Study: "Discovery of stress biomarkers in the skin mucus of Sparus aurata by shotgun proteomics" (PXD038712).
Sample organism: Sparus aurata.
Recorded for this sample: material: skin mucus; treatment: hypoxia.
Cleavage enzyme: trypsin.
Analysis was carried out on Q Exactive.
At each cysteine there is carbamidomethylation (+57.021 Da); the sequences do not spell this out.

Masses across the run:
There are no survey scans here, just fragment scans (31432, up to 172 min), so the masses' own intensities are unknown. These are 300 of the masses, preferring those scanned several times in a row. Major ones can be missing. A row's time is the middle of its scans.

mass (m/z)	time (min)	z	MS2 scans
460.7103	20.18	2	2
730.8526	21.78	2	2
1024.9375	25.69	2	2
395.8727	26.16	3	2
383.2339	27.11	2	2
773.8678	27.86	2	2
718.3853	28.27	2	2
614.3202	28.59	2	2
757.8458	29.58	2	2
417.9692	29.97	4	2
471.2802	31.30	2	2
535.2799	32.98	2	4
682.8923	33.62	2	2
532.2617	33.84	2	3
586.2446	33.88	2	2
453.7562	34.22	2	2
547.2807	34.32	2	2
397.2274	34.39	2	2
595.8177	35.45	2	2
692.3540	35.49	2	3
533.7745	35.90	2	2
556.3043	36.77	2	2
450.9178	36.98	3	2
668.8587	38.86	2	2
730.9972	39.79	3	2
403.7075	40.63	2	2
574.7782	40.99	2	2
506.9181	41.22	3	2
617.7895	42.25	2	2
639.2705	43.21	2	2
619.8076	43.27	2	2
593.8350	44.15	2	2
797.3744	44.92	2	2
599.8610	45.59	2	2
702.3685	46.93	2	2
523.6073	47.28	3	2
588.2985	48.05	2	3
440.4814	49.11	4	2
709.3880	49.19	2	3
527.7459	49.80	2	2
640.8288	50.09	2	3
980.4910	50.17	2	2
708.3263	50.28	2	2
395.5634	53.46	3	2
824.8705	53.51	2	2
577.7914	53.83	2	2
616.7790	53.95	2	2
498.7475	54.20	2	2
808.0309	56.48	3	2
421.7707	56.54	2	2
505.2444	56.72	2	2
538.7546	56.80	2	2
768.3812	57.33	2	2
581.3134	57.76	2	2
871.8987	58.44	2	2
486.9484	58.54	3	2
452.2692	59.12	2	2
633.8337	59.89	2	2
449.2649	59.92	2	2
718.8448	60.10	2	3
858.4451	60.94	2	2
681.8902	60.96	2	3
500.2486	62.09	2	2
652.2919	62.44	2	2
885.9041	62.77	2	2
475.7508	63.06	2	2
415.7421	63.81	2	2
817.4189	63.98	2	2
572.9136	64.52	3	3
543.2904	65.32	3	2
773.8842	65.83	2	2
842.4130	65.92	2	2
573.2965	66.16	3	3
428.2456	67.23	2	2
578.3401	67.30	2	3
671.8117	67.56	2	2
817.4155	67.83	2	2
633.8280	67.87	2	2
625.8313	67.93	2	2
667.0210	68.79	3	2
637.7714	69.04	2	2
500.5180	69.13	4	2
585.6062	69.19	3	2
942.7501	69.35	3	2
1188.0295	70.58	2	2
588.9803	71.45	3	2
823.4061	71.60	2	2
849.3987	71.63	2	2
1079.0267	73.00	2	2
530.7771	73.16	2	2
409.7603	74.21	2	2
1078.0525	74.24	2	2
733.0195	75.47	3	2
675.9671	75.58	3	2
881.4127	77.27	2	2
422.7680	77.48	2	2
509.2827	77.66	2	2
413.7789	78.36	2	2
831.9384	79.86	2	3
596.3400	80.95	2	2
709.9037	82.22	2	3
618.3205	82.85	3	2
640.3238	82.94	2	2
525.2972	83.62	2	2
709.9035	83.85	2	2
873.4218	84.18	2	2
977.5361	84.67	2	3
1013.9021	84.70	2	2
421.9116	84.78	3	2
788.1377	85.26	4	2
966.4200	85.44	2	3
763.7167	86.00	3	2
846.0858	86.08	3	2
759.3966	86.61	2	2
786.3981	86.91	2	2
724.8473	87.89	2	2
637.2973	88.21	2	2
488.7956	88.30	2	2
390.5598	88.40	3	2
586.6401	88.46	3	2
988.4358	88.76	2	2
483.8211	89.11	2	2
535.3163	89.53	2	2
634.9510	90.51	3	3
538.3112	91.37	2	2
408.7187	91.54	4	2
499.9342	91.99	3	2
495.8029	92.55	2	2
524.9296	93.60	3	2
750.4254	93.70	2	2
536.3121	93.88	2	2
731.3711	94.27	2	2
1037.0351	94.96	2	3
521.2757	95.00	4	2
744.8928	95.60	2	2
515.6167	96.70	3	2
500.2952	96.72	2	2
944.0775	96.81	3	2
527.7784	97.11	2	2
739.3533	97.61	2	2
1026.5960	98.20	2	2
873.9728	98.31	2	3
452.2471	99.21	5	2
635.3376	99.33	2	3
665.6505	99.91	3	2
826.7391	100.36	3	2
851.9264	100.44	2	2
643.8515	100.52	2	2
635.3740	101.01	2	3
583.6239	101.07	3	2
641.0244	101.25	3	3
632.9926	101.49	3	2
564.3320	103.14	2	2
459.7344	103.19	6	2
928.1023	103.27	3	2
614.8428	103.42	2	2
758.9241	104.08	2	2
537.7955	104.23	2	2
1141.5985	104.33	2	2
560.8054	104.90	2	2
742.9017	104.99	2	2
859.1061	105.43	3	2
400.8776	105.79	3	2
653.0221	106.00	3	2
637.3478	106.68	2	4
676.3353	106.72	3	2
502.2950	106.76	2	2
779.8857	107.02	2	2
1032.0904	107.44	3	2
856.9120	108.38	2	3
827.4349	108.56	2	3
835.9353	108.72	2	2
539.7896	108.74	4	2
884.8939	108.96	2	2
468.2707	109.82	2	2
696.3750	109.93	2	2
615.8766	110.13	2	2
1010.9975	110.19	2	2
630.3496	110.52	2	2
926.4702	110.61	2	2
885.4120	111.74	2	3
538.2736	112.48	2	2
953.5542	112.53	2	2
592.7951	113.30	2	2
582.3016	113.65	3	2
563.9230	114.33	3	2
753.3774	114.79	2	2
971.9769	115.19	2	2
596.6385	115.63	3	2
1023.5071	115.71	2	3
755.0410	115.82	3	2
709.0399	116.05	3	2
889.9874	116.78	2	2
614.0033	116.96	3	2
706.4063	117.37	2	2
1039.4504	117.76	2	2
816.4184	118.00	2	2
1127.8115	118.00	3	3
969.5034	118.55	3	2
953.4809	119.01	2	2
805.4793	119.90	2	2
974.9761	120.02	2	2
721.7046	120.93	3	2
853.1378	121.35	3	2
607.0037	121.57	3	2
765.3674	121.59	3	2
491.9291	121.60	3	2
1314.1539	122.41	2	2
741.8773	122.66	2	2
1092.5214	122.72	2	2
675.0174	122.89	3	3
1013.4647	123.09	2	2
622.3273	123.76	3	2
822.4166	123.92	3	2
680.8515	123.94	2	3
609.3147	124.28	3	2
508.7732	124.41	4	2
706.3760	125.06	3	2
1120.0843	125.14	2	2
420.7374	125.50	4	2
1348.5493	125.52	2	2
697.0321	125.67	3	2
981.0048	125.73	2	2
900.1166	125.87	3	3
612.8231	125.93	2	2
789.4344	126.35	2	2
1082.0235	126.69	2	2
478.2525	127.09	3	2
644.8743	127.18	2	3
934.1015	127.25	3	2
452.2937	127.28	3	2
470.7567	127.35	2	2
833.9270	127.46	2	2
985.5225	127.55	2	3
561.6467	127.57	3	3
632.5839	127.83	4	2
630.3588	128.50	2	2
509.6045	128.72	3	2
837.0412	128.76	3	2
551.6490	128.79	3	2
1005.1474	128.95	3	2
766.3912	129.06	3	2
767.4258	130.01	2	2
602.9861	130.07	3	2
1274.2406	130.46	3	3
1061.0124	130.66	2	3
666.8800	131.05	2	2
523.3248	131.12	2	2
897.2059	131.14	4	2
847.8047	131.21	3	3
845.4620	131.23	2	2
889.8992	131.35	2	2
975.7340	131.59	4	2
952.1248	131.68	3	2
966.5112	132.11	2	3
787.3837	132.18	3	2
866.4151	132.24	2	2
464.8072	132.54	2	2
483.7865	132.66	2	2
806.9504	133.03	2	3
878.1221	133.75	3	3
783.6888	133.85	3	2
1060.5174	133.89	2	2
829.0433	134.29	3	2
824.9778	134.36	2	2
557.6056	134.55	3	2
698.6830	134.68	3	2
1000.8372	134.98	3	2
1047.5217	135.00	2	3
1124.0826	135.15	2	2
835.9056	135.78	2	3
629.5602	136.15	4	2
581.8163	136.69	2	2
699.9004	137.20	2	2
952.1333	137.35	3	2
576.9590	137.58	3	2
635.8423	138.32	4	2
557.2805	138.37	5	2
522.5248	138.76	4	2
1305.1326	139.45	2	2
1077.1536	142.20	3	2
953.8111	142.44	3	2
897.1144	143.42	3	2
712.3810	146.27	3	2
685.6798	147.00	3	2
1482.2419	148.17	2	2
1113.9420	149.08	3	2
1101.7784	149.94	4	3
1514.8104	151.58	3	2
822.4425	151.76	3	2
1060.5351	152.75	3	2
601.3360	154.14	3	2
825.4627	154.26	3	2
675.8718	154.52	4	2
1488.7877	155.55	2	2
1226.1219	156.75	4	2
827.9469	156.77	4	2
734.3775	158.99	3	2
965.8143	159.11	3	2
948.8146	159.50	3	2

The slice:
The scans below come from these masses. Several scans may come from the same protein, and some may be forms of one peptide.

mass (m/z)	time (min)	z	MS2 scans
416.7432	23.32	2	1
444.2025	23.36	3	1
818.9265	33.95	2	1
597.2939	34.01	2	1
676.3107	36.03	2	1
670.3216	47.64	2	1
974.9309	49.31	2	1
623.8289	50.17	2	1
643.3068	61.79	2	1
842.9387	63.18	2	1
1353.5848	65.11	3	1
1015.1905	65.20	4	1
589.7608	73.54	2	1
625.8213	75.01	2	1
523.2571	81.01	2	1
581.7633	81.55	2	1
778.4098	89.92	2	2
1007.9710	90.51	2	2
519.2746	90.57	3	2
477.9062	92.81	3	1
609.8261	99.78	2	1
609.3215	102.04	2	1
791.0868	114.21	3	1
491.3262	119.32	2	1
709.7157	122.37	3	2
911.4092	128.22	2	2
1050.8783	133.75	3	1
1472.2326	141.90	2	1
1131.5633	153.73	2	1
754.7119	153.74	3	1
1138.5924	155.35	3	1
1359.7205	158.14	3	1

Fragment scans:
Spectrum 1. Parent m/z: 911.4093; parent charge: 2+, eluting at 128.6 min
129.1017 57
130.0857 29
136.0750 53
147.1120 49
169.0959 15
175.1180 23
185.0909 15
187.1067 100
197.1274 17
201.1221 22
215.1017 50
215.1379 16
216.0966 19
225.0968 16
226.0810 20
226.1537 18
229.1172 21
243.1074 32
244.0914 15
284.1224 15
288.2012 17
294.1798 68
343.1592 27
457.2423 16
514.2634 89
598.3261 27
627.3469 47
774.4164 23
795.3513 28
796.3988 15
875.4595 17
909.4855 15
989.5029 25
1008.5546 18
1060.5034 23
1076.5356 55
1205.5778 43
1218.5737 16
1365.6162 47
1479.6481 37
Peptide call: DVQNCESNTFLGYFK (0.99)
Source protein: Scinderin like b (scinlb, A0A671XSP4)
Assigned peaks:
* 147.1120 = y1
* 294.1798 = y2
* 457.2423 = y3
* 514.2634 = y4
* 627.3469 = y5
* 774.4164 = y6
* 875.4595 = y7
* 989.5029 = y8
* 1076.5356 = y9
* 1205.5778 = y10
* 1365.6162 = y11
* 1479.6481 = y12
* 215.1017 = b2
* 343.1592 = b3
* 129.1017 = y1-18
* 130.0857 = y1-17
* 795.3513 = y13-18^2+
* 187.1067 = a2
* 216.0966 = NT internal
* 243.1074 = QN internal
* 136.0750 = imm Y

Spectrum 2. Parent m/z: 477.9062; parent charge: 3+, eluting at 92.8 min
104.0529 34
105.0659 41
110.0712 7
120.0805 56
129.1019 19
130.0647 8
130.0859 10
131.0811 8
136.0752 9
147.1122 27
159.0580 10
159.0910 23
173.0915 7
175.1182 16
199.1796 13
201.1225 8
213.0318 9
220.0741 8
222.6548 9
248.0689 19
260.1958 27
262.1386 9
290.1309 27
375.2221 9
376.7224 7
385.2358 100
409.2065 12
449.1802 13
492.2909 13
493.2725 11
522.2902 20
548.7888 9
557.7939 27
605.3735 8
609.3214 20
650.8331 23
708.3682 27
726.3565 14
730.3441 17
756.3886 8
Peptide call: MWETDPLDRIR (0.99)
Source protein: Scinderin like b (scinlb, A0A671XSP4)
Assigned peaks:
* 175.1182 = y1
* 222.6548 = y3^2+
* 385.2358 = y6^2+
* 493.2725 = y8^2+
* 557.7939 = y9^2+
* 650.8331 = y10^2+
* 376.7224 = y6-17^2+
* 548.7888 = y9-18^2+
* 290.1309 = a2
* 104.0529 = imm M
* 159.0910 = imm W
Likely co-fragmented peptide: EAFSLFDK (2+, m/z 478.74): y1 147.1122, y2 262.1386, y3 409.2065, y4 522.2902, y5 609.3214, y6 756.3886

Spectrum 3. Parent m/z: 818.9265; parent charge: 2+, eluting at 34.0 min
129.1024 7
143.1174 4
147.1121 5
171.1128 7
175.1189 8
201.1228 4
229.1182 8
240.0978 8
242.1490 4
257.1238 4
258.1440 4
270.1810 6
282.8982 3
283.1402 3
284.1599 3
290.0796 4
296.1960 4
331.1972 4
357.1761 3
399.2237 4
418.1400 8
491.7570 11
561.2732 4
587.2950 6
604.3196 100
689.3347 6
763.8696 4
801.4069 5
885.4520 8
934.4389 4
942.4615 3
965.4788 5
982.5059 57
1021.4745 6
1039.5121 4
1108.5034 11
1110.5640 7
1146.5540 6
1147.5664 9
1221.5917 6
Peptide call: GIVEQQPPVQGNTNR (0.99)
Source protein: Protein MON2 homolog (MON2, A0A671Z0C4)
Assigned peaks:
* 175.1189 = y1
* 561.2732 = y5
* 689.3347 = y6
* 885.4520 = y8
* 982.5059 = y9
* 491.7570 = y9^2+
* 1110.5640 = y10
* 171.1128 = b2
* 270.1810 = b3
* 399.2237 = b4
* 965.4788 = y9-17
* 1221.5917 = y11-17
* 143.1174 = a2
* 357.1761 = VEQ internal
Likely co-fragmented peptide: CEQLSSGTSAVCSPR (2+, m/z 819.86): b2 290.0796, b3 418.1400, y9 934.4389, y10 1021.4745, y11 1108.5034

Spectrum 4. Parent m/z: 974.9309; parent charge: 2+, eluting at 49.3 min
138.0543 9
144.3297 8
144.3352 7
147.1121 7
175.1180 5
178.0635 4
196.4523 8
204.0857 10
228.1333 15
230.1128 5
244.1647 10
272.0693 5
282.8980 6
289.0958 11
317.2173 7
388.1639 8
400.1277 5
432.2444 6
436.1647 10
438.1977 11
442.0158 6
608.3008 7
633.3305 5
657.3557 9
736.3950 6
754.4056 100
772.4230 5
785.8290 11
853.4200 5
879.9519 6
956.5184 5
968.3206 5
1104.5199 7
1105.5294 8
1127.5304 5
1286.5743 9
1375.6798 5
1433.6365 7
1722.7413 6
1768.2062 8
Peptide call: VQCQFCEQDPPQDAVK (0.99)
Source protein: E3 ubiquitin-protein ligase Midline-1 (MID1, A0A671TMY2)
Assigned peaks:
* 147.1121 = y1
* 317.2173 = y3
* 432.2444 = y4
* 657.3557 = y6
* 754.4056 = y7
* 1286.5743 = y11
* 1433.6365 = y12
* 228.1333 = b2
* 388.1639 = b3
* 736.3950 = y7-18
* 289.0958 = QC internal
* 436.1647 = CQF internal
* 438.1977 = QDPP internal
* 608.3008 = PPQDAV internal

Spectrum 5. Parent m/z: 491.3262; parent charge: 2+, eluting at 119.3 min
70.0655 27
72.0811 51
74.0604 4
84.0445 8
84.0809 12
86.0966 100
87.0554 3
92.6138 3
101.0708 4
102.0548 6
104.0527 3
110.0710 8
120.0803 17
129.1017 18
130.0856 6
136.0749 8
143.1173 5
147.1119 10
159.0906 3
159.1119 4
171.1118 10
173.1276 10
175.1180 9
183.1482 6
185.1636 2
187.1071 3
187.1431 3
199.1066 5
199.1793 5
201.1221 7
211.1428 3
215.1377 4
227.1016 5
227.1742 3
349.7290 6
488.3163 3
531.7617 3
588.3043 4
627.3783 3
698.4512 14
Peptide call: VAIPLLSIR (0.95)
Source protein: Multiple C2 and transmembrane domain-containing protein 2-like (LOC115580689, A0A671TIW9)
Assigned peaks:
* 175.1180 = y1
* 488.3163 = y4
* 698.4512 = y6
* 349.7290 = y6^2+
* 171.1118 = b2
* 143.1173 = a2
* 173.1276 = LS-28 internal
* 183.1482 = IP-28 internal
* 199.1793 = LL-28 internal
* 201.1221 = LS internal
* 211.1428 = IP internal
* 227.1742 = LL internal
* 70.0655 = imm P
* 72.0811 = imm V
* 86.0966 = imm L/I

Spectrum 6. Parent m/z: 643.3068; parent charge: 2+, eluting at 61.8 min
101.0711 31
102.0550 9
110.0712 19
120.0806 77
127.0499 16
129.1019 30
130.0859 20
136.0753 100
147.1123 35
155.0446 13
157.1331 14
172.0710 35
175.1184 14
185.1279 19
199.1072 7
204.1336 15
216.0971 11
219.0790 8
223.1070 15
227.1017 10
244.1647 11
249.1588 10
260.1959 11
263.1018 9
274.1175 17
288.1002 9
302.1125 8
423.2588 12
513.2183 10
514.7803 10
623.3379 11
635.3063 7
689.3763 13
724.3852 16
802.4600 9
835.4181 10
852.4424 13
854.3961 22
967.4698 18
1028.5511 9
Peptide call: GNFDQTAEYIK (0.99)
Source protein: Tripartite motif containing 35-12 (A0A671XZA1)
Assigned peaks:
* 147.1123 = y1
* 260.1959 = y2
* 423.2588 = y3
* 623.3379 = y5
* 724.3852 = y6
* 852.4424 = y7
* 967.4698 = y8
* 172.0710 = b2
* 129.1019 = y1-18
* 130.0859 = y1-17
* 835.4181 = y7-17
* 155.0446 = b2-17
* 302.1125 = b3-17
* 263.1018 = FD internal
* 101.0711 = imm Q
* 102.0550 = imm E
* 120.0806 = imm F
* 136.0753 = imm Y

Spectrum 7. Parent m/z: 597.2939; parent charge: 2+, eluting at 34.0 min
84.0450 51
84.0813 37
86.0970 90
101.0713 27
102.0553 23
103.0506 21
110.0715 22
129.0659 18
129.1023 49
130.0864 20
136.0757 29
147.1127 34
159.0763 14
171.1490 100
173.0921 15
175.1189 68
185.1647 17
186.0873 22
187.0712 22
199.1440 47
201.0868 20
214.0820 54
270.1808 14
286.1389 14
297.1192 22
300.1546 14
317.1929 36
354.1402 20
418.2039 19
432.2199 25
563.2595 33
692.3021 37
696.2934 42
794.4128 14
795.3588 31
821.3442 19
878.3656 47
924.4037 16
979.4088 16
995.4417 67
Peptide call: VVAEVYDQDR (0.99)
Source protein: Poly-U binding splicing factor b (PUF60, A0A671XY00)
Assigned peaks:
* 175.1189 = y1
* 418.2039 = y3
* 696.2934 = y5
* 795.3588 = y6
* 924.4037 = y7
* 995.4417 = y8
* 199.1440 = b2
* 270.1808 = b3
* 171.1490 = a2
* 300.1546 = VAE internal
* 84.0450 = imm E-18
* 101.0713 = imm Q
* 102.0553 = imm E
* 136.0757 = imm Y

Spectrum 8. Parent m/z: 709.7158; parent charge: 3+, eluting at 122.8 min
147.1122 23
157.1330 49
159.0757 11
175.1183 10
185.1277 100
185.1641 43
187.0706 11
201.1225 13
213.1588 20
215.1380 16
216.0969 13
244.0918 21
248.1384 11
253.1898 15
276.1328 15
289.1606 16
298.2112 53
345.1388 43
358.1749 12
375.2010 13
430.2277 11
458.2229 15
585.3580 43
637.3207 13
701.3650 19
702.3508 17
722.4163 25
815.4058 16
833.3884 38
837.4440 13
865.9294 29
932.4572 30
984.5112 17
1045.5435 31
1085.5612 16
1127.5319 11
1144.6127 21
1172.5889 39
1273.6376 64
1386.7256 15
Peptide call: LALVTGGEITSTFDHPELVK (0.99)
Source protein: T-complex protein 1 subunit beta (CCT2, A0A671W8P1)
Assigned peaks:
* 147.1122 = y1
* 585.3580 = y5
* 722.4163 = y6
* 837.4440 = y7
* 984.5112 = y8
* 1085.5612 = y9
* 1172.5889 = y10
* 1273.6376 = y11
* 637.3207 = y11^2+
* 1386.7256 = y12
* 815.4058 = y15^2+
* 865.9294 = y16^2+
* 185.1277 = b2
* 298.2112 = b3
* 157.1330 = a2
* 159.0757 = TG internal
* 185.1641 = LV-28 internal
* 187.0706 = GE internal
* 201.1225 = VT internal
* 213.1588 = LV internal
* 215.1380 = IT internal
* 216.0969 = TGG internal
* 244.0918 = GGE internal
* 345.1388 = TGGE internal

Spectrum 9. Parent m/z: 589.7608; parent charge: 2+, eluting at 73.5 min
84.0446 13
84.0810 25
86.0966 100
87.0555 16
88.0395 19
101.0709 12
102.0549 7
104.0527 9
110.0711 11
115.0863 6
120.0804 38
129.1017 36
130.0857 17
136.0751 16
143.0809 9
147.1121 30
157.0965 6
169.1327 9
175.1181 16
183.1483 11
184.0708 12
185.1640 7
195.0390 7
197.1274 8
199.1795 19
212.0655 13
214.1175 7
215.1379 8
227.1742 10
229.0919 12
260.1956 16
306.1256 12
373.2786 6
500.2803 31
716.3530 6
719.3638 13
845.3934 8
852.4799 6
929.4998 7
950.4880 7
Peptide call: M[+15.9949]WETDPLDR (0.98)
Source protein: Scinderin like b (scinlb, A0A671XSP4)
Assigned peaks:
* 175.1181 = y1
* 500.2803 = y4
* 716.3530 = y6
* 845.3934 = y7
* 306.1256 = a2
* 84.0446 = imm E-18
* 86.0966 = imm L/I
* 88.0395 = imm D
* 102.0549 = imm E
* 104.0527 = imm M

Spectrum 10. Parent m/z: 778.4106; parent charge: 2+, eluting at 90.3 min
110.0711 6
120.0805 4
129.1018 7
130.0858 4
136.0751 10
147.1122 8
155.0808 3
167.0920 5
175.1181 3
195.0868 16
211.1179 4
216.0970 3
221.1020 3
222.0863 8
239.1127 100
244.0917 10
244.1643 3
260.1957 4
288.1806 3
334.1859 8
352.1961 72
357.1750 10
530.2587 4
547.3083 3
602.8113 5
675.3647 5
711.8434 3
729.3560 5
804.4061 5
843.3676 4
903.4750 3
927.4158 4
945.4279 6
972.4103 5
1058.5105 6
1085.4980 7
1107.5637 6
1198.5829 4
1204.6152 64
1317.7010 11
Peptide call: THLPGFVEQASELK (0.99)
Source protein: Peroxiredoxin-5 (PRDX5, G0T336)
Assigned peaks:
* 147.1122 = y1
* 260.1957 = y2
* 547.3083 = y5
* 675.3647 = y6
* 804.4061 = y7
* 903.4750 = y8
* 1107.5637 = y10
* 1204.6152 = y11
* 602.8113 = y11^2+
* 1317.7010 = y12
* 239.1127 = b2
* 352.1961 = b3
* 129.1018 = y1-18
* 130.0858 = y1-17
* 221.1020 = b2-18
* 334.1859 = b3-18
* 211.1179 = a2
* 155.0808 = PG internal
* 357.1750 = VEQ internal
* 530.2587 = PGFVE internal
* 110.0711 = imm H
* 120.0805 = imm F

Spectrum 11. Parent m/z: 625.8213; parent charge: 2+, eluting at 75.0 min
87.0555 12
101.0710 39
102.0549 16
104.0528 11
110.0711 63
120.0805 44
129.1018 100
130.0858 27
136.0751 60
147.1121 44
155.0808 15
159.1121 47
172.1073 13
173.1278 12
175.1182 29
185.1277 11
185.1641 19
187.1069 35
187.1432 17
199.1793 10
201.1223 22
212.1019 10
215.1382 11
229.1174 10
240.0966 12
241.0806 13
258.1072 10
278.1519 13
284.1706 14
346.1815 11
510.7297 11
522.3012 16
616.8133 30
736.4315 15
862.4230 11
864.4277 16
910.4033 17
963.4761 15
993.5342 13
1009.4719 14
Peptide call: QEQETLSFIR (0.90)
Source protein: Exocyst complex component 7 (EXOC7, A0A671XPM6)
Assigned peaks:
* 175.1182 = y1
* 522.3012 = y4
* 736.4315 = y6
* 993.5342 = y8
* 258.1072 = b2
* 240.0966 = b2-18
* 241.0806 = b2-17
* 101.0710 = a1
* 616.8133 = parent-18^2+
* 102.0549 = imm E
* 120.0805 = imm F

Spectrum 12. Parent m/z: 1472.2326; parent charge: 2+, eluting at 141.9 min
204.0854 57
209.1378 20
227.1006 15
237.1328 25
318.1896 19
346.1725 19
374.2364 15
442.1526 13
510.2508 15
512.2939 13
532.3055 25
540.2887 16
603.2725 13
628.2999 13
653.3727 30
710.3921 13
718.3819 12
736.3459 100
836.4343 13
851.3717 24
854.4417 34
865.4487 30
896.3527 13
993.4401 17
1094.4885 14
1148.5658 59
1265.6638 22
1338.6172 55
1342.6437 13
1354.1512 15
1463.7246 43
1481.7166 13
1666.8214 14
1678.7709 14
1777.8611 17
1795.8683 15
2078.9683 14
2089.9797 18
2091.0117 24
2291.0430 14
Peptide call: HVVGFLGGSPSQVSEGKEPADFWSALGGK (0.99)
Source protein: Scinderin like b (scinlb, A0A671XSP4)
Assigned peaks:
* 374.2364 = y4
* 532.3055 = y6
* 718.3819 = y7
* 865.4487 = y8
* 1148.5658 = y11
* 1678.7709 = y16
* 1777.8611 = y17
* 2089.9797 = y20
* 2291.0430 = y23
* 1354.1512 = y27^2+
* 237.1328 = b2
* 540.2887 = b5
* 653.3727 = b6
* 710.3921 = b7
* 854.4417 = b9
* 1265.6638 = b13
* 1481.7166 = b15
* 1666.8214 = b17
* 1795.8683 = b18
* 2078.9683 = b21
* 318.1896 = b3-18
* 836.4343 = b9-18
* 209.1378 = a2
* 512.2939 = a5
* 1463.7246 = parent-17^2+
* 227.1006 = EP internal

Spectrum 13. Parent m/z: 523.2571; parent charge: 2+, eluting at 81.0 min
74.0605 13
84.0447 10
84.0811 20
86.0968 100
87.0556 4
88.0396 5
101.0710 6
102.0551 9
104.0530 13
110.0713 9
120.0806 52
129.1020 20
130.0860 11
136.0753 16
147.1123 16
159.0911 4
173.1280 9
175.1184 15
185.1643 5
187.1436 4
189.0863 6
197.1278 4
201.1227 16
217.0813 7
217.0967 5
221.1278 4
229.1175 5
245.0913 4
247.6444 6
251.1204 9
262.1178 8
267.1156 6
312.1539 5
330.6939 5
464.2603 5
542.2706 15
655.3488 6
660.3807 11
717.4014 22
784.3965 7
Peptide call: FNEIGYFR (0.99)
Source protein: STAM binding protein b (STAMBP, A0A671U357)
Assigned peaks:
* 175.1184 = y1
* 542.2706 = y4
* 655.3488 = y5
* 784.3965 = y6
* 262.1178 = b2
* 245.0913 = b2-17
* 84.0447 = imm E-18
* 86.0968 = imm L/I
* 87.0556 = imm N
* 102.0551 = imm E
* 120.0806 = imm F
* 136.0753 = imm Y

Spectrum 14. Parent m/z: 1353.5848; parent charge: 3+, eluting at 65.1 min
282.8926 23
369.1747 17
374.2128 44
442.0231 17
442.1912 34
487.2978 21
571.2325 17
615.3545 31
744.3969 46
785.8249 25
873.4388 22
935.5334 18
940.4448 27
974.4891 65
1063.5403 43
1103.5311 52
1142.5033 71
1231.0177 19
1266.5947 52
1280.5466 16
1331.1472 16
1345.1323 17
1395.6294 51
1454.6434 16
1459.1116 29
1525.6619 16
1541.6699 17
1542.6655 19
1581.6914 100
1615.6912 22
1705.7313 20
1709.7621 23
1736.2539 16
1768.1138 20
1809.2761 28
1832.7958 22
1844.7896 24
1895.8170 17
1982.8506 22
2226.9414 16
Peptide call: SDPAAEQEASRPNTSYQDQSGEQGEEYETEEQLQAR selected as M+1 (0.40); else SDPAAEQEASRPNTSYQDQ[+0.9840]SGEQGEEYETEEQLQAR (0.30); else SDPAAEQEASRPN[+0.9840]TSYQDQSGEQGEEYETEEQLQAR (0.10); else SDPAAEQEASRPNTSYQ[+0.9840]DQSGEQGEEYETEEQLQAR (0.10)
Source protein: Ubiquinone biosynthesis protein (COQ9, A0A2D1CM49)
Assigned peaks (best match):
* 374.2128 = y3
* 487.2978 = y4
* 615.3545 = y5
* 744.3969 = y6
* 873.4388 = y7
* 974.4891 = y8
* 1103.5311 = y9
* 1266.5947 = y10
* 1395.6294 = y11
* 1581.6914 = y13
* 1709.7621 = y14
* 1895.8170 = y16
* 1982.8506 = y17
* 1615.6912 = y28^2+
* 442.1912 = b5
* 571.2325 = b6
* 1142.5033 = b11
* 1454.6434 = b14
* 1541.6699 = b15
* 1832.7958 = b17
* 369.1747 = PAAE internal
* 1542.6655 = b15 isotope

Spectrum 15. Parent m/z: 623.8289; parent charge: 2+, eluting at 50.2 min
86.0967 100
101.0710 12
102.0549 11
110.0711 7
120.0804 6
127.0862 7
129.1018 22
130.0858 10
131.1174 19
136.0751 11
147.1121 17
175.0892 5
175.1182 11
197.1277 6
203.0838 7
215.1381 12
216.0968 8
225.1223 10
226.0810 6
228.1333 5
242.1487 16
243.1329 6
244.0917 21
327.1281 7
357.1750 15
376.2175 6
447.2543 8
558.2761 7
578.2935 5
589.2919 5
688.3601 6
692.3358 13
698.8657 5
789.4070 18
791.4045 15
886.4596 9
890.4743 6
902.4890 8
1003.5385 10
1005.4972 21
Peptide call: IQDVVNMAGTAK (0.99)
Source protein: Ubiquinone biosynthesis protein (COQ9, A0A2D1CM49)
Assigned peaks:
* 147.1121 = y1
* 376.2175 = y4
* 447.2543 = y5
* 578.2935 = y6
* 692.3358 = y7
* 791.4045 = y8
* 890.4743 = y9
* 1005.4972 = y10
* 242.1487 = b2
* 357.1750 = b3
* 129.1018 = y1-18
* 130.0858 = y1-17
* 558.2761 = y11-18^2+
* 225.1223 = b2-17
* 175.0892 = MA-28 internal
* 203.0838 = MA internal
* 86.0967 = imm L/I
* 101.0710 = imm Q
Likely co-fragmented peptide: NETLTVDEAVR (2+, m/z 623.82): y1 175.1182, b2 244.0917, y5 589.2919, y6 688.3601, y7 789.4070, y8 902.4890, y9 1003.5385

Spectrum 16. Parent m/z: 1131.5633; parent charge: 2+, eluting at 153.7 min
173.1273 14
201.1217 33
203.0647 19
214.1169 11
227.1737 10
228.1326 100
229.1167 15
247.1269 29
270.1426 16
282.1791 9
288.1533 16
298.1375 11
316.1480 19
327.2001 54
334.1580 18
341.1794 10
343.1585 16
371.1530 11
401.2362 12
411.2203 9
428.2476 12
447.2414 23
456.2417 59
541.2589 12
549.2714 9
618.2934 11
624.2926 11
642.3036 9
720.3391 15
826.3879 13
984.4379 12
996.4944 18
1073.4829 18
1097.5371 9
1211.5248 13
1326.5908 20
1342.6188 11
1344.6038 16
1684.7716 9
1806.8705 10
Peptide call: INVEPDGTGLTCSLASSILSDL (0.90)
Source protein: Peroxiredoxin-5 (PRDX5, G0T336)
Assigned peaks:
* 247.1269 = y2
* 334.1580 = y3
* 447.2414 = y4
* 1806.8705 = y18
* 228.1326 = b2
* 327.2001 = b3
* 456.2417 = b4
* 826.3879 = b8
* 996.4944 = b10
* 1097.5371 = b11
* 1344.6038 = b13
* 229.1167 = y2-18
* 316.1480 = y3-18
* 1326.5908 = b13-18
* 1684.7716 = b17-18
* 428.2476 = a4
* 173.1273 = SL-28 internal
* 201.1217 = SL internal
* 203.0647 = SD internal
* 214.1169 = NV internal
* 227.1737 = IL internal
* 270.1426 = SSI-18 internal
* 288.1533 = SSI internal
* 343.1585 = NVE internal
* 371.1530 = PDGT internal
* 401.2362 = SSIL internal
* 541.2589 = PDGTGL internal

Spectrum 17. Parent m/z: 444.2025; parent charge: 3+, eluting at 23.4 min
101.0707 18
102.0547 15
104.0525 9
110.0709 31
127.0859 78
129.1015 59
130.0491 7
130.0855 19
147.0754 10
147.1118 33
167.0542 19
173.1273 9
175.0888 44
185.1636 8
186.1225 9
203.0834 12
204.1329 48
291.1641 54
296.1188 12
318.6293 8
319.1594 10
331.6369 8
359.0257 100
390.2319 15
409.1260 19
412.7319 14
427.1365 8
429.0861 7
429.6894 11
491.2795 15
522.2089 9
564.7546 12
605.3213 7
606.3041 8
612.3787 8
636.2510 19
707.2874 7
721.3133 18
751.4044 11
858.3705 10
Peptide call: AMAAQHGMVDDGK (0.95)
Source protein: Scinderin like b (scinlb, A0A671XSP4)
Assigned peaks:
* 147.1118 = y1
* 204.1329 = y2
* 319.1594 = y3
* 721.3133 = y7
* 858.3705 = y8
* 429.6894 = y8^2+
* 564.7546 = y11^2+
* 203.0834 = b2
* 129.1015 = y1-18
* 130.0855 = y1-17
* 186.1225 = y2-18
* 175.0888 = a2
* 101.0707 = imm Q
* 104.0525 = imm M
* 110.0709 = imm H
Likely co-fragmented peptide: ECHLNADTVSGK (3+, m/z 444.21): y3 291.1641, y4 390.2319, b3 427.1365, y5 491.2795, y6 606.3041

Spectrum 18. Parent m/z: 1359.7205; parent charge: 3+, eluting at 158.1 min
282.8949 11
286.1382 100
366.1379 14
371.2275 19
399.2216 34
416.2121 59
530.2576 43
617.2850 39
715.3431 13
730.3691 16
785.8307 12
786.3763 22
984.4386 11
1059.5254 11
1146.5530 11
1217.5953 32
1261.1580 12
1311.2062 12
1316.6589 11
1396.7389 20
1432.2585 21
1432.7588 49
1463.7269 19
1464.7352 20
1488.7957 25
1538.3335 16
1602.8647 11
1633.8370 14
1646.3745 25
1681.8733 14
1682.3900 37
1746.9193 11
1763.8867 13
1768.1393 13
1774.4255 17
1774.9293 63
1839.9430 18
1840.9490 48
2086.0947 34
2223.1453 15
Peptide call: GVEIMGQASEVLAATVGQLHPILEAVFVASSELLSNPDGK (0.90)
Source protein: Rapunzel 5 (rpz5, A0A671W2N1)
Assigned peaks:
* 416.2121 = y4
* 617.2850 = y6
* 730.3691 = y7
* 1059.5254 = y10
* 1146.5530 = y11
* 1217.5953 = y12
* 1316.6589 = y13
* 1463.7269 = y14
* 1633.8370 = y16
* 2086.0947 = y20
* 2223.1453 = y21
* 1261.1580 = y24^2+
* 1396.7389 = y27^2+
* 1432.2585 = y28^2+
* 1488.7957 = y29^2+
* 1538.3335 = y30^2+
* 1602.8647 = y31^2+
* 1646.3745 = y32^2+
* 1681.8733 = y33^2+
* 1839.9430 = y36^2+
* 286.1382 = b3
* 399.2216 = b4
* 530.2576 = b5
* 715.3431 = b7
* 786.3763 = b8
* 1774.4255 = b35^2+
* 984.4386 = b10-18
* 371.2275 = a4
* 1432.7588 = y28^2+ isotope
* 1464.7352 = y14 isotope
* 1774.9293 = b35^2+ isotope

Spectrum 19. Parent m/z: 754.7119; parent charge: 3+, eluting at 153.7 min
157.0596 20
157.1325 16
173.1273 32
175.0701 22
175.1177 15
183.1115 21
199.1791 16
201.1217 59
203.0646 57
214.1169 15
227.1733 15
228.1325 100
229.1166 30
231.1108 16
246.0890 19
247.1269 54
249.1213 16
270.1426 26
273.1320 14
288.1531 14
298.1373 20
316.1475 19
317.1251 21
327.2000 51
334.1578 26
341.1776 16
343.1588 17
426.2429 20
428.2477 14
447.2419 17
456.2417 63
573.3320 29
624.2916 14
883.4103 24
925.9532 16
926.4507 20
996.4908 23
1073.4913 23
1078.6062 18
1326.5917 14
The same neutral mass as scan 16, at another charge and at about the same time. The peaks in common include that scan's b2, b3, b4, b10, y2, y3 and y4.
Peptide call: INVEPDGTGLTCSLASSILSDL (0.90)
Source protein: Peroxiredoxin-5 (PRDX5, G0T336)
Assigned peaks:
* 247.1269 = y2
* 334.1578 = y3
* 447.2419 = y4
* 228.1325 = b2
* 327.2000 = b3
* 456.2417 = b4
* 883.4103 = b9
* 996.4908 = b10
* 229.1166 = y2-18
* 316.1475 = y3-18
* 1326.5917 = b13-18
* 428.2477 = a4
* 157.0596 = SS-18 internal
* 173.1273 = SL-28 internal
* 175.0701 = SS internal
* 183.1115 = SL-18 internal
* 199.1791 = IL-28 internal
* 201.1217 = SL internal
* 203.0646 = SD internal
* 214.1169 = NV internal
* 227.1733 = IL internal
* 270.1426 = SSI-18 internal
* 288.1531 = SSI internal
* 343.1588 = NVE internal

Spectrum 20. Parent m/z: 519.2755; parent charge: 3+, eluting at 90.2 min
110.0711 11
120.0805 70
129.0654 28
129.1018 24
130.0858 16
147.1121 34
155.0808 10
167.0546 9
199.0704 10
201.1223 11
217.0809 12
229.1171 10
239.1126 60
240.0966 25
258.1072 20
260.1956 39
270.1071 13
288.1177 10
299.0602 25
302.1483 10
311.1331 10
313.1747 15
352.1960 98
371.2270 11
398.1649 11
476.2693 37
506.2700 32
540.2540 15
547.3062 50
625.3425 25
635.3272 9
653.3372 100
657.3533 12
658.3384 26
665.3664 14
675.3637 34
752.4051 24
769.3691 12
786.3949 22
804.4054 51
Same neutral mass as scan 10, in a different charge state and at about the same time. The peaks in common include scan 10's b2, b3, y1, y2, y5, y6 and y7.
Peptide call: THLPGFVEQASELK (0.99)
Source protein: Peroxiredoxin-5 (PRDX5, G0T336)
Assigned peaks:
* 147.1121 = y1
* 260.1956 = y2
* 476.2693 = y4
* 547.3062 = y5
* 675.3637 = y6
* 804.4054 = y7
* 239.1126 = b2
* 352.1960 = b3
* 506.2700 = b5
* 653.3372 = b6
* 752.4051 = b7
* 129.1018 = y1-18
* 130.0858 = y1-17
* 371.2270 = y3-18
* 657.3533 = y6-18
* 658.3384 = y6-17
* 786.3949 = y7-18
* 635.3272 = b6-18
* 625.3425 = a6
* 155.0808 = PG internal
* 199.0704 = SE-18 internal
* 201.1223 = VE-28 internal
* 217.0809 = SE internal
* 229.1171 = VE internal
* 240.0966 = EQ-18 internal
* 258.1072 = EQ internal
* 270.1071 = ASE-18 internal
* 288.1177 = ASE internal
* 302.1483 = PGF internal
* 110.0711 = imm H
* 120.0805 = imm F

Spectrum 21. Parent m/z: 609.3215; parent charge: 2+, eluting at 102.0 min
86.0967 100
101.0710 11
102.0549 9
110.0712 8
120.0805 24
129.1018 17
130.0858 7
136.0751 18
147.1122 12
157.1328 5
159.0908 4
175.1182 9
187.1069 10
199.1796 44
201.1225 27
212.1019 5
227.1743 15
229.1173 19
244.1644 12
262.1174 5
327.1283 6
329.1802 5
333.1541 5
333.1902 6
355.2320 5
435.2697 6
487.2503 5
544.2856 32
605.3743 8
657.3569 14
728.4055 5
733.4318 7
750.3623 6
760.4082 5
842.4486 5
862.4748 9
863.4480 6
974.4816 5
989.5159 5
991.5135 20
Peptide call: VEFNALPNWK (0.99)
Source protein: Supervillin d (svild, A0A671UP99)
Assigned peaks:
* 147.1122 = y1
* 333.1902 = y2
* 544.2856 = y4
* 728.4055 = y6
* 842.4486 = y7
* 989.5159 = y8
* 229.1173 = b2
* 129.1018 = y1-18
* 130.0858 = y1-17
* 201.1225 = a2
* 212.1019 = PN internal
* 262.1174 = FN internal
* 333.1541 = FNA internal
* 86.0967 = imm L/I
* 102.0549 = imm E
* 120.0805 = imm F
* 159.0908 = imm W

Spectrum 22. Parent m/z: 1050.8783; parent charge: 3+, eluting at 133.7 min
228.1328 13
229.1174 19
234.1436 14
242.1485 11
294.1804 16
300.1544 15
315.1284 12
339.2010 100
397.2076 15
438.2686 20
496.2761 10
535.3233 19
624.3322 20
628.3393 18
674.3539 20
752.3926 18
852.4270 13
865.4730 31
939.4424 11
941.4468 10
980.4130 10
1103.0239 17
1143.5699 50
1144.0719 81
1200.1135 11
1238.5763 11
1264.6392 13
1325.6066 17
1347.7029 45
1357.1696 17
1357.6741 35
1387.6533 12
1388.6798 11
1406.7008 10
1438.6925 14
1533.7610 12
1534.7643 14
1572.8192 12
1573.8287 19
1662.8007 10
Peptide call: PIQVGEQLPAVEVQEGEPGNKVAMDQLFK (0.90)
Source protein: Peroxiredoxin-5 (PRDX5, G0T336)
Assigned peaks:
* 294.1804 = y2
* 535.3233 = y4
* 852.4270 = y7
* 1347.7029 = y12
* 674.3539 = y12^2+
* 1533.7610 = y14
* 1662.8007 = y15
* 1143.5699 = y21^2+
* 1200.1135 = y22^2+
* 1357.1696 = y25^2+
* 1406.7008 = y26^2+
* 339.2010 = b3
* 438.2686 = b4
* 624.3322 = b6
* 752.3926 = b7
* 865.4730 = b8
* 228.1328 = QV internal
* 229.1174 = VE internal
* 242.1485 = IQ internal
* 300.1544 = AVE internal
* 315.1284 = GEQ internal
* 397.2076 = PAVE internal
* 496.2761 = PAVEV internal
* 1144.0719 = y21^2+ isotope
* 1357.6741 = y25^2+ isotope
* 1534.7643 = y14 isotope

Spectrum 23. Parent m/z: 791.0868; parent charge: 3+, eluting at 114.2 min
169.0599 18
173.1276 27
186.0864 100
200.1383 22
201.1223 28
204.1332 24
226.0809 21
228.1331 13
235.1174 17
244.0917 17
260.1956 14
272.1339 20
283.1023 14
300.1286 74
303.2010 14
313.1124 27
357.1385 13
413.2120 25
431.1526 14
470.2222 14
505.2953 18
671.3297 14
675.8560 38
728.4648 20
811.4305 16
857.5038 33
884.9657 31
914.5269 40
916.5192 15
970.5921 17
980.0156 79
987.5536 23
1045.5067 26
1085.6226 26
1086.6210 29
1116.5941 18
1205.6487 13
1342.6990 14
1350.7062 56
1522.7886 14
Peptide call: NANLPTLGFTHYQPAQLTTVGK (0.90)
Source protein: Adenylosuccinate lyase (ADSL, A0A671WJR6)
Assigned peaks:
* 204.1332 = y2
* 303.2010 = y3
* 505.2953 = y5
* 914.5269 = y9
* 1205.6487 = y11
* 1342.6990 = y12
* 980.0156 = y18^2+
* 186.0864 = b2
* 300.1286 = b3
* 413.2120 = b4
* 169.0599 = b2-17
* 283.1023 = b3-17
* 272.1339 = a3
* 173.1276 = TV-28 internal
* 200.1383 = NL-28 internal
* 201.1223 = TV internal
* 228.1331 = NL internal

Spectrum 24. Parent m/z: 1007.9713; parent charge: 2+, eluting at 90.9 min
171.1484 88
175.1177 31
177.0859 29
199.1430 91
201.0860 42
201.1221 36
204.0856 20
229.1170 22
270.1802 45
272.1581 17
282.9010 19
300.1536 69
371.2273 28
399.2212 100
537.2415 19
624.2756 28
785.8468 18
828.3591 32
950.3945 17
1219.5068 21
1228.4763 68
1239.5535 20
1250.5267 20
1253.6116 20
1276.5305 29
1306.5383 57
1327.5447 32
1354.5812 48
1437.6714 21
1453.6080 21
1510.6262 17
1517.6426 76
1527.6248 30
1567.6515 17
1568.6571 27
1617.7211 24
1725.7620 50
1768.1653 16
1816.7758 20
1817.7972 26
Compared with scan 7, this peptide measures about 821.35 Da heavier. Shared peaks include that scan's b2 and b3. Shifted by that mass: scan 7's y3 to 1239.5535 (y11 here), y5 to 1517.6426 (y13 here), y8 to 1816.7758 (y16 here).
Peptide call: VVAEVYDQDRFNSSDLSA (0.90)
Source protein: Poly-U binding splicing factor b (PUF60, A0A671XY00)
Assigned peaks:
* 177.0859 = y2
* 1239.5535 = y11
* 1354.5812 = y12
* 1517.6426 = y13
* 1816.7758 = y16
* 199.1430 = b2
* 270.1802 = b3
* 399.2212 = b4
* 1725.7620 = b15
* 272.1581 = y3-18
* 171.1484 = a2
* 371.2273 = a4
* 201.0860 = AE internal
* 201.1221 = LS internal
* 229.1170 = EV internal
* 300.1536 = VAE internal

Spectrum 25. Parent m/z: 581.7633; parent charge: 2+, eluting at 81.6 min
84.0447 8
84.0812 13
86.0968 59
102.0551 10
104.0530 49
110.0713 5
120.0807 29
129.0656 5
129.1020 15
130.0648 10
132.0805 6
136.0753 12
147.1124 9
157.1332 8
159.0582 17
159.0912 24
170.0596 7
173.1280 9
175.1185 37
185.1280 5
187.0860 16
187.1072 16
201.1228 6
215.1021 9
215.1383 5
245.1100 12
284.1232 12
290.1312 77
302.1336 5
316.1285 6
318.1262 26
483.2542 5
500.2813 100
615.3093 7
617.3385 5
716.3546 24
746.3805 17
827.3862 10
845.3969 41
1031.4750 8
Against scan 9, the neutral mass is about 16.00 Da lighter. Recurring here: that scan's y1, y4, y6 and y7.
Peptide call: MWETDPLDR (0.99)
Source protein: Scinderin like b (scinlb, A0A671XSP4)
Assigned peaks:
* 175.1185 = y1
* 500.2813 = y4
* 615.3093 = y5
* 716.3546 = y6
* 845.3969 = y7
* 1031.4750 = y8
* 318.1262 = b2
* 483.2542 = y4-17
* 827.3862 = y7-18
* 290.1312 = a2
* 316.1285 = WE internal
* 84.0447 = imm E-18
* 86.0968 = imm L/I
* 102.0551 = imm E
* 104.0530 = imm M
* 159.0912 = imm W

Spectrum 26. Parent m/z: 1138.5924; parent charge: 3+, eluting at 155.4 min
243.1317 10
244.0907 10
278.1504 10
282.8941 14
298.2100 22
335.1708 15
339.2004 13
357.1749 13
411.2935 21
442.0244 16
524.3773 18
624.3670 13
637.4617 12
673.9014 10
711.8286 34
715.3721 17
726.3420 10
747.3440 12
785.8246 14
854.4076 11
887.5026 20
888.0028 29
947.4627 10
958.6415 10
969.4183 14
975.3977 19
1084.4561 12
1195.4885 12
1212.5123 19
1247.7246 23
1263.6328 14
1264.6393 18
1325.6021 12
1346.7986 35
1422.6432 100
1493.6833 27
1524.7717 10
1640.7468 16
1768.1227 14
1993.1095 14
Peptide call: ILALILLAHSSDVLENAFAPLQDDQYDLGMK (0.99)
Source protein: Golgi phosphoprotein 3 (LOC115592890, A0A671UP43)
Assigned peaks:
* 278.1504 = y2
* 335.1708 = y3
* 726.3420 = y6
* 854.4076 = y7
* 969.4183 = y8
* 1084.4561 = y9
* 1212.5123 = y10
* 1325.6021 = y11
* 1422.6432 = y12
* 711.8286 = y12^2+
* 1493.6833 = y13
* 747.3440 = y13^2+
* 1640.7468 = y14
* 298.2100 = b3
* 411.2935 = b4
* 524.3773 = b5
* 637.4617 = b6
* 958.6415 = b9
* 1247.7246 = b12
* 624.3670 = b12^2+
* 1346.7986 = b13
* 673.9014 = b13^2+
* 887.5026 = b17^2+
* 1195.4885 = y10-17
* 243.1317 = LE internal
* 244.0907 = EN internal
* 339.2004 = PLQ internal
* 357.1749 = LEN internal
* 888.0028 = b17^2+ isotope

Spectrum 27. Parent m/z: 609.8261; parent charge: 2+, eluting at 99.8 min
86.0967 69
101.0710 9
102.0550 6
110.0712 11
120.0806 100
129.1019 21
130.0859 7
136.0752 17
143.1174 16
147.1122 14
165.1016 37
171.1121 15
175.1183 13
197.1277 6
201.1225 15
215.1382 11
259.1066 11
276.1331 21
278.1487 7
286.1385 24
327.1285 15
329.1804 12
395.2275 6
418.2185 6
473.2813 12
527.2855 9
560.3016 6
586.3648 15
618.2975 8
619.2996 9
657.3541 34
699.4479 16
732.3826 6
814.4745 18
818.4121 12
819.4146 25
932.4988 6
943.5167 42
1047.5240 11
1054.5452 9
Peptide call: FQEDLLNIAR (0.99)
Source protein: T-complex protein 1 subunit beta (CCT2, A0A671W8P1)
Assigned peaks:
* 175.1183 = y1
* 473.2813 = y4
* 586.3648 = y5
* 699.4479 = y6
* 814.4745 = y7
* 943.5167 = y8
* 276.1331 = b2
* 1054.5452 = y9-17
* 527.2855 = y9-18^2+
* 259.1066 = b2-17
* 86.0967 = imm L/I
* 101.0710 = imm Q
* 102.0550 = imm E
* 120.0806 = imm F
Likely co-fragmented peptide: VADISLAEWGR (2+, m/z 608.82): b2 171.1121, b3 286.1385, y3 418.2185, y5 618.2975, y7 818.4121

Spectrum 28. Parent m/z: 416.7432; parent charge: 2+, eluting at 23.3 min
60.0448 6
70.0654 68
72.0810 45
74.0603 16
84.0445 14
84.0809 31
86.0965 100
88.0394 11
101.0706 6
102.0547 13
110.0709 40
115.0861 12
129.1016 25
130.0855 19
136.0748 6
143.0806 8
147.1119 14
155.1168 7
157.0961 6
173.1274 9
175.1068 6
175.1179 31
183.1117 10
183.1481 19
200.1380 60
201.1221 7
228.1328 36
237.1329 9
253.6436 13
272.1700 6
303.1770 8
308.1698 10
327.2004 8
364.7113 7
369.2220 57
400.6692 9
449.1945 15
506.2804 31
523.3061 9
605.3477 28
Peptide call: NIVHPPR (0.99)
Source protein: Scinderin like b (scinlb, A0A671XSP4)
Assigned peaks:
* 175.1179 = y1
* 272.1700 = y2
* 369.2220 = y3
* 506.2804 = y4
* 253.6436 = y4^2+
* 605.3477 = y5
* 303.1770 = y5^2+
* 228.1328 = b2
* 327.2004 = b3
* 200.1380 = a2
* 237.1329 = VH internal
* 70.0654 = imm P
* 72.0810 = imm V
* 86.0965 = imm L/I
* 110.0709 = imm H

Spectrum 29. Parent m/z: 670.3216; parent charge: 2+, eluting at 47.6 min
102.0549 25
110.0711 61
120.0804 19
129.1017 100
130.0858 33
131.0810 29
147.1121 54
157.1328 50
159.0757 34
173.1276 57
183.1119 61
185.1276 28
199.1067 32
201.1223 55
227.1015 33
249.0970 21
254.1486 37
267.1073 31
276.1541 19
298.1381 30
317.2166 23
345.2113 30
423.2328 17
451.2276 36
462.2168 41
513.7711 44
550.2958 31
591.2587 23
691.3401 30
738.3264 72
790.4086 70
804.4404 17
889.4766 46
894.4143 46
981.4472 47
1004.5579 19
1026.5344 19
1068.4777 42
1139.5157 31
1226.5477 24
Peptide call: LSASSGVFEGEEK (0.99)
Source protein: Supervillin d (svild, A0A671UP99)
Assigned peaks:
* 147.1121 = y1
* 276.1541 = y2
* 462.2168 = y4
* 591.2587 = y5
* 738.3264 = y6
* 894.4143 = y8
* 981.4472 = y9
* 1068.4777 = y10
* 1139.5157 = y11
* 1226.5477 = y12
* 201.1223 = b2
* 129.1017 = y1-18
* 130.0858 = y1-17
* 183.1119 = b2-18
* 254.1486 = b3-18
* 173.1276 = a2
* 131.0810 = SA-28 internal
* 159.0757 = SA internal
* 102.0549 = imm E
* 120.0804 = imm F
Likely co-fragmented peptide: AIEHVVMNEGLK (2+, m/z 670.35): b2 185.1276, y3 317.2166, b4 451.2276, b5 550.2958, y6 691.3401, y7 790.4086, y8 889.4766, y9 1026.5344

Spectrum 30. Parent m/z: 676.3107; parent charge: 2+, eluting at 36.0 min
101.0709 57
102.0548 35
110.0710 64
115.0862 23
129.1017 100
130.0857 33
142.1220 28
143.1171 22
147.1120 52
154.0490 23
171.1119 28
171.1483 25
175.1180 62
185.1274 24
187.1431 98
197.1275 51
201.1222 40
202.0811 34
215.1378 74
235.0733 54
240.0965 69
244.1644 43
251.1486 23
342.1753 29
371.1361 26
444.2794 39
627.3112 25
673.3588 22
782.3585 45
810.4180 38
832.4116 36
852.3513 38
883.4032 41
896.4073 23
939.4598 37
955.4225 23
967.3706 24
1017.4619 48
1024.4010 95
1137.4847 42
Peptide call: LTLGDSSTEDDAK (0.90)
Source protein: Serpin peptidase inhibitor, clade G (C1 inhibitor), member 1 (serping1, A0A671X2S7)
Assigned peaks:
* 147.1120 = y1
* 852.3513 = y8
* 967.3706 = y9
* 1024.4010 = y10
* 1137.4847 = y11
* 215.1378 = b2
* 129.1017 = y1-18
* 130.0857 = y1-17
* 201.1222 = y2-17
* 197.1275 = b2-18
* 187.1431 = a2
* 102.0548 = imm E

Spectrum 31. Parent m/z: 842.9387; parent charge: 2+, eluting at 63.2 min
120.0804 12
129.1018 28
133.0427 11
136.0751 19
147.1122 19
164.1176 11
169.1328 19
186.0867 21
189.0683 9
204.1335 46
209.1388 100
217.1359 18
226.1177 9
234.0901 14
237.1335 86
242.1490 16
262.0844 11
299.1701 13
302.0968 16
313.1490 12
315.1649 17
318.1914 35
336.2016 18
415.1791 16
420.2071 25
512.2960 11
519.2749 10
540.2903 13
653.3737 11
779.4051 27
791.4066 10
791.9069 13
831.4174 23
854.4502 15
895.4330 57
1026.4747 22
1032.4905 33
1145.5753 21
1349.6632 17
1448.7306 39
Against scan 12, the neutral mass is about 1258.59 Da lighter. Shared peaks include that scan's b2, b5, b6 and b9. Moved by the same mass: that scan's y17 to 519.2749 (y5 here).
Peptide call: HVVGFLGGSPSQVSEGK (0.99)
Source protein: Scinderin like b (scinlb, A0A671XSP4)
Assigned peaks:
* 147.1122 = y1
* 204.1335 = y2
* 420.2071 = y4
* 519.2749 = y5
* 831.4174 = y8
* 1032.4905 = y11
* 1145.5753 = y12
* 1349.6632 = y14
* 1448.7306 = y15
* 237.1335 = b2
* 336.2016 = b3
* 540.2903 = b5
* 653.3737 = b6
* 854.4502 = b9
* 129.1018 = y1-18
* 315.1649 = y3-18
* 318.1914 = b3-18
* 209.1388 = a2
* 512.2960 = a5
* 313.1490 = PSQ internal
* 120.0804 = imm F

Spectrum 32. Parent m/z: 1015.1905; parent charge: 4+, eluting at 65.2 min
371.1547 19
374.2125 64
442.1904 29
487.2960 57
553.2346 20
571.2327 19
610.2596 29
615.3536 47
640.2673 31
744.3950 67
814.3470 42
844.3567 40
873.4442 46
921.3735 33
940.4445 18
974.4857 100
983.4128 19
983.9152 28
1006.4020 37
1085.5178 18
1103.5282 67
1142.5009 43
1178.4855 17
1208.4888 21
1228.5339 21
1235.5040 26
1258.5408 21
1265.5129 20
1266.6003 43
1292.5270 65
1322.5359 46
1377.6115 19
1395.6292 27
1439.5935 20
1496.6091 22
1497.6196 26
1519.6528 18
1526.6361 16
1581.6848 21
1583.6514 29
Peptide call: SDPAAEQEASRPNTSYQDQSGEQGEEYETEEQLQAR (0.90)
Source protein: Ubiquinone biosynthesis protein (COQ9, A0A2D1CM49)
Assigned peaks:
* 374.2125 = y3
* 487.2960 = y4
* 615.3536 = y5
* 744.3950 = y6
* 873.4442 = y7
* 974.4857 = y8
* 1103.5282 = y9
* 1266.6003 = y10
* 1395.6292 = y11
* 1581.6848 = y13
* 371.1547 = b4
* 442.1904 = b5
* 571.2327 = b6
* 1142.5009 = b11
* 1085.5178 = y9-18
* 1377.6115 = y11-18
* 983.4128 = y17-17^2+
* 844.3567 = b16-17^2+
* 983.9152 = y17-17^2+ isotope

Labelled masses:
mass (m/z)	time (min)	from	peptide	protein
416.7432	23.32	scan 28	NIVHPPR	scinlb
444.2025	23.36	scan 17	AMAAQHGMVDDGK	scinlb
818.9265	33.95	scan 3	GIVEQQPPVQGNTNR	MON2
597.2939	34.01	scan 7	VVAEVYDQDR	PUF60
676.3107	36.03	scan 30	LTLGDSSTEDDAK	serping1
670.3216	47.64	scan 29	LSASSGVFEGEEK	svild
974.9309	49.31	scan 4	VQCQFCEQDPPQDAVK	MID1
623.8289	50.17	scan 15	IQDVVNMAGTAK	COQ9
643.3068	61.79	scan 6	GNFDQTAEYIK	Tripartite motif containing 35-12 (A0A671XZA1)
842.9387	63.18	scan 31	HVVGFLGGSPSQVSEGK	scinlb
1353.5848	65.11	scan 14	SDPAAEQEASRPNTSYQDQSGEQGEEYETEEQLQAR selected as M+1 (modification uncertain)	COQ9
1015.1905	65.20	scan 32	SDPAAEQEASRPNTSYQDQSGEQGEEYETEEQLQAR	COQ9
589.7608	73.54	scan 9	M[+15.9949]WETDPLDR	scinlb
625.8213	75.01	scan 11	QEQETLSFIR	EXOC7
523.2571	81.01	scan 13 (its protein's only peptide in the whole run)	FNEIGYFR	STAMBP (rests on one peptide)
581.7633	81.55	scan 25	MWETDPLDR	scinlb
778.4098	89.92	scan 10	THLPGFVEQASELK	PRDX5
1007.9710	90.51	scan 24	VVAEVYDQDRFNSSDLSA	PUF60
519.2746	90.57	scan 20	THLPGFVEQASELK	PRDX5
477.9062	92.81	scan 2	MWETDPLDRIR	scinlb
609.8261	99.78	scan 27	FQEDLLNIAR	CCT2
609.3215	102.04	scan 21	VEFNALPNWK	svild
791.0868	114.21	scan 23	NANLPTLGFTHYQPAQLTTVGK	ADSL
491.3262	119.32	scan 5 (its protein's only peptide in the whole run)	VAIPLLSIR	Multiple C2 and transmembrane domain-containing protein 2-like (A0A671TIW9) (rests on one peptide)
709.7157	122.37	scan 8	LALVTGGEITSTFDHPELVK	CCT2
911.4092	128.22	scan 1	DVQNCESNTFLGYFK	scinlb
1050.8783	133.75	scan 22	PIQVGEQLPAVEVQEGEPGNKVAMDQLFK	PRDX5
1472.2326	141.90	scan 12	HVVGFLGGSPSQVSEGKEPADFWSALGGK	scinlb
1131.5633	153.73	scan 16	INVEPDGTGLTCSLASSILSDL	PRDX5
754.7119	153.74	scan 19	INVEPDGTGLTCSLASSILSDL	PRDX5
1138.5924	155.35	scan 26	ILALILLAHSSDVLENAFAPLQDDQYDLGMK	Golgi phosphoprotein 3 (A0A671UP43)
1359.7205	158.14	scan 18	GVEIMGQASEVLAATVGQLHPILEAVFVASSELLSNPDGK	rpz5

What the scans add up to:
- Scans 1, 2, 9, 12, 17, 25, 28 and 31: 7 peptides of Scinderin like b (scinlb, A0A671XSP4). These scans cover residues 92-106, 387-399, 575-603, 614-620 and 718-728 of its 731 residues.
- Scans 7 and 24: 2 peptides of Poly-U binding splicing factor b (PUF60, A0A671XY00). These scans cover residues 523-540 of its 540 residues.
- Scans 8 and 27: 2 peptides of T-complex protein 1 subunit beta (CCT2, A0A671W8P1). These scans cover residues 155-164 and 323-342 of its 535 residues.
- Scans 10, 16, 19, 20 and 22: 3 peptides of Peroxiredoxin-5 (PRDX5, G0T336). These scans cover residues 30-58, 78-91 and 169-190 of its 190 residues.
- Scans 14, 15 and 32: 2 peptides of Ubiquinone biosynthesis protein (COQ9, A0A2D1CM49). These scans cover residues 85-120 and 295-306 of its 336 residues.
- Scans 21 and 29: 2 peptides of Supervillin d (svild, A0A671UP99). These scans cover residues 1287-1299 and 1471-1480 of its 1491 residues.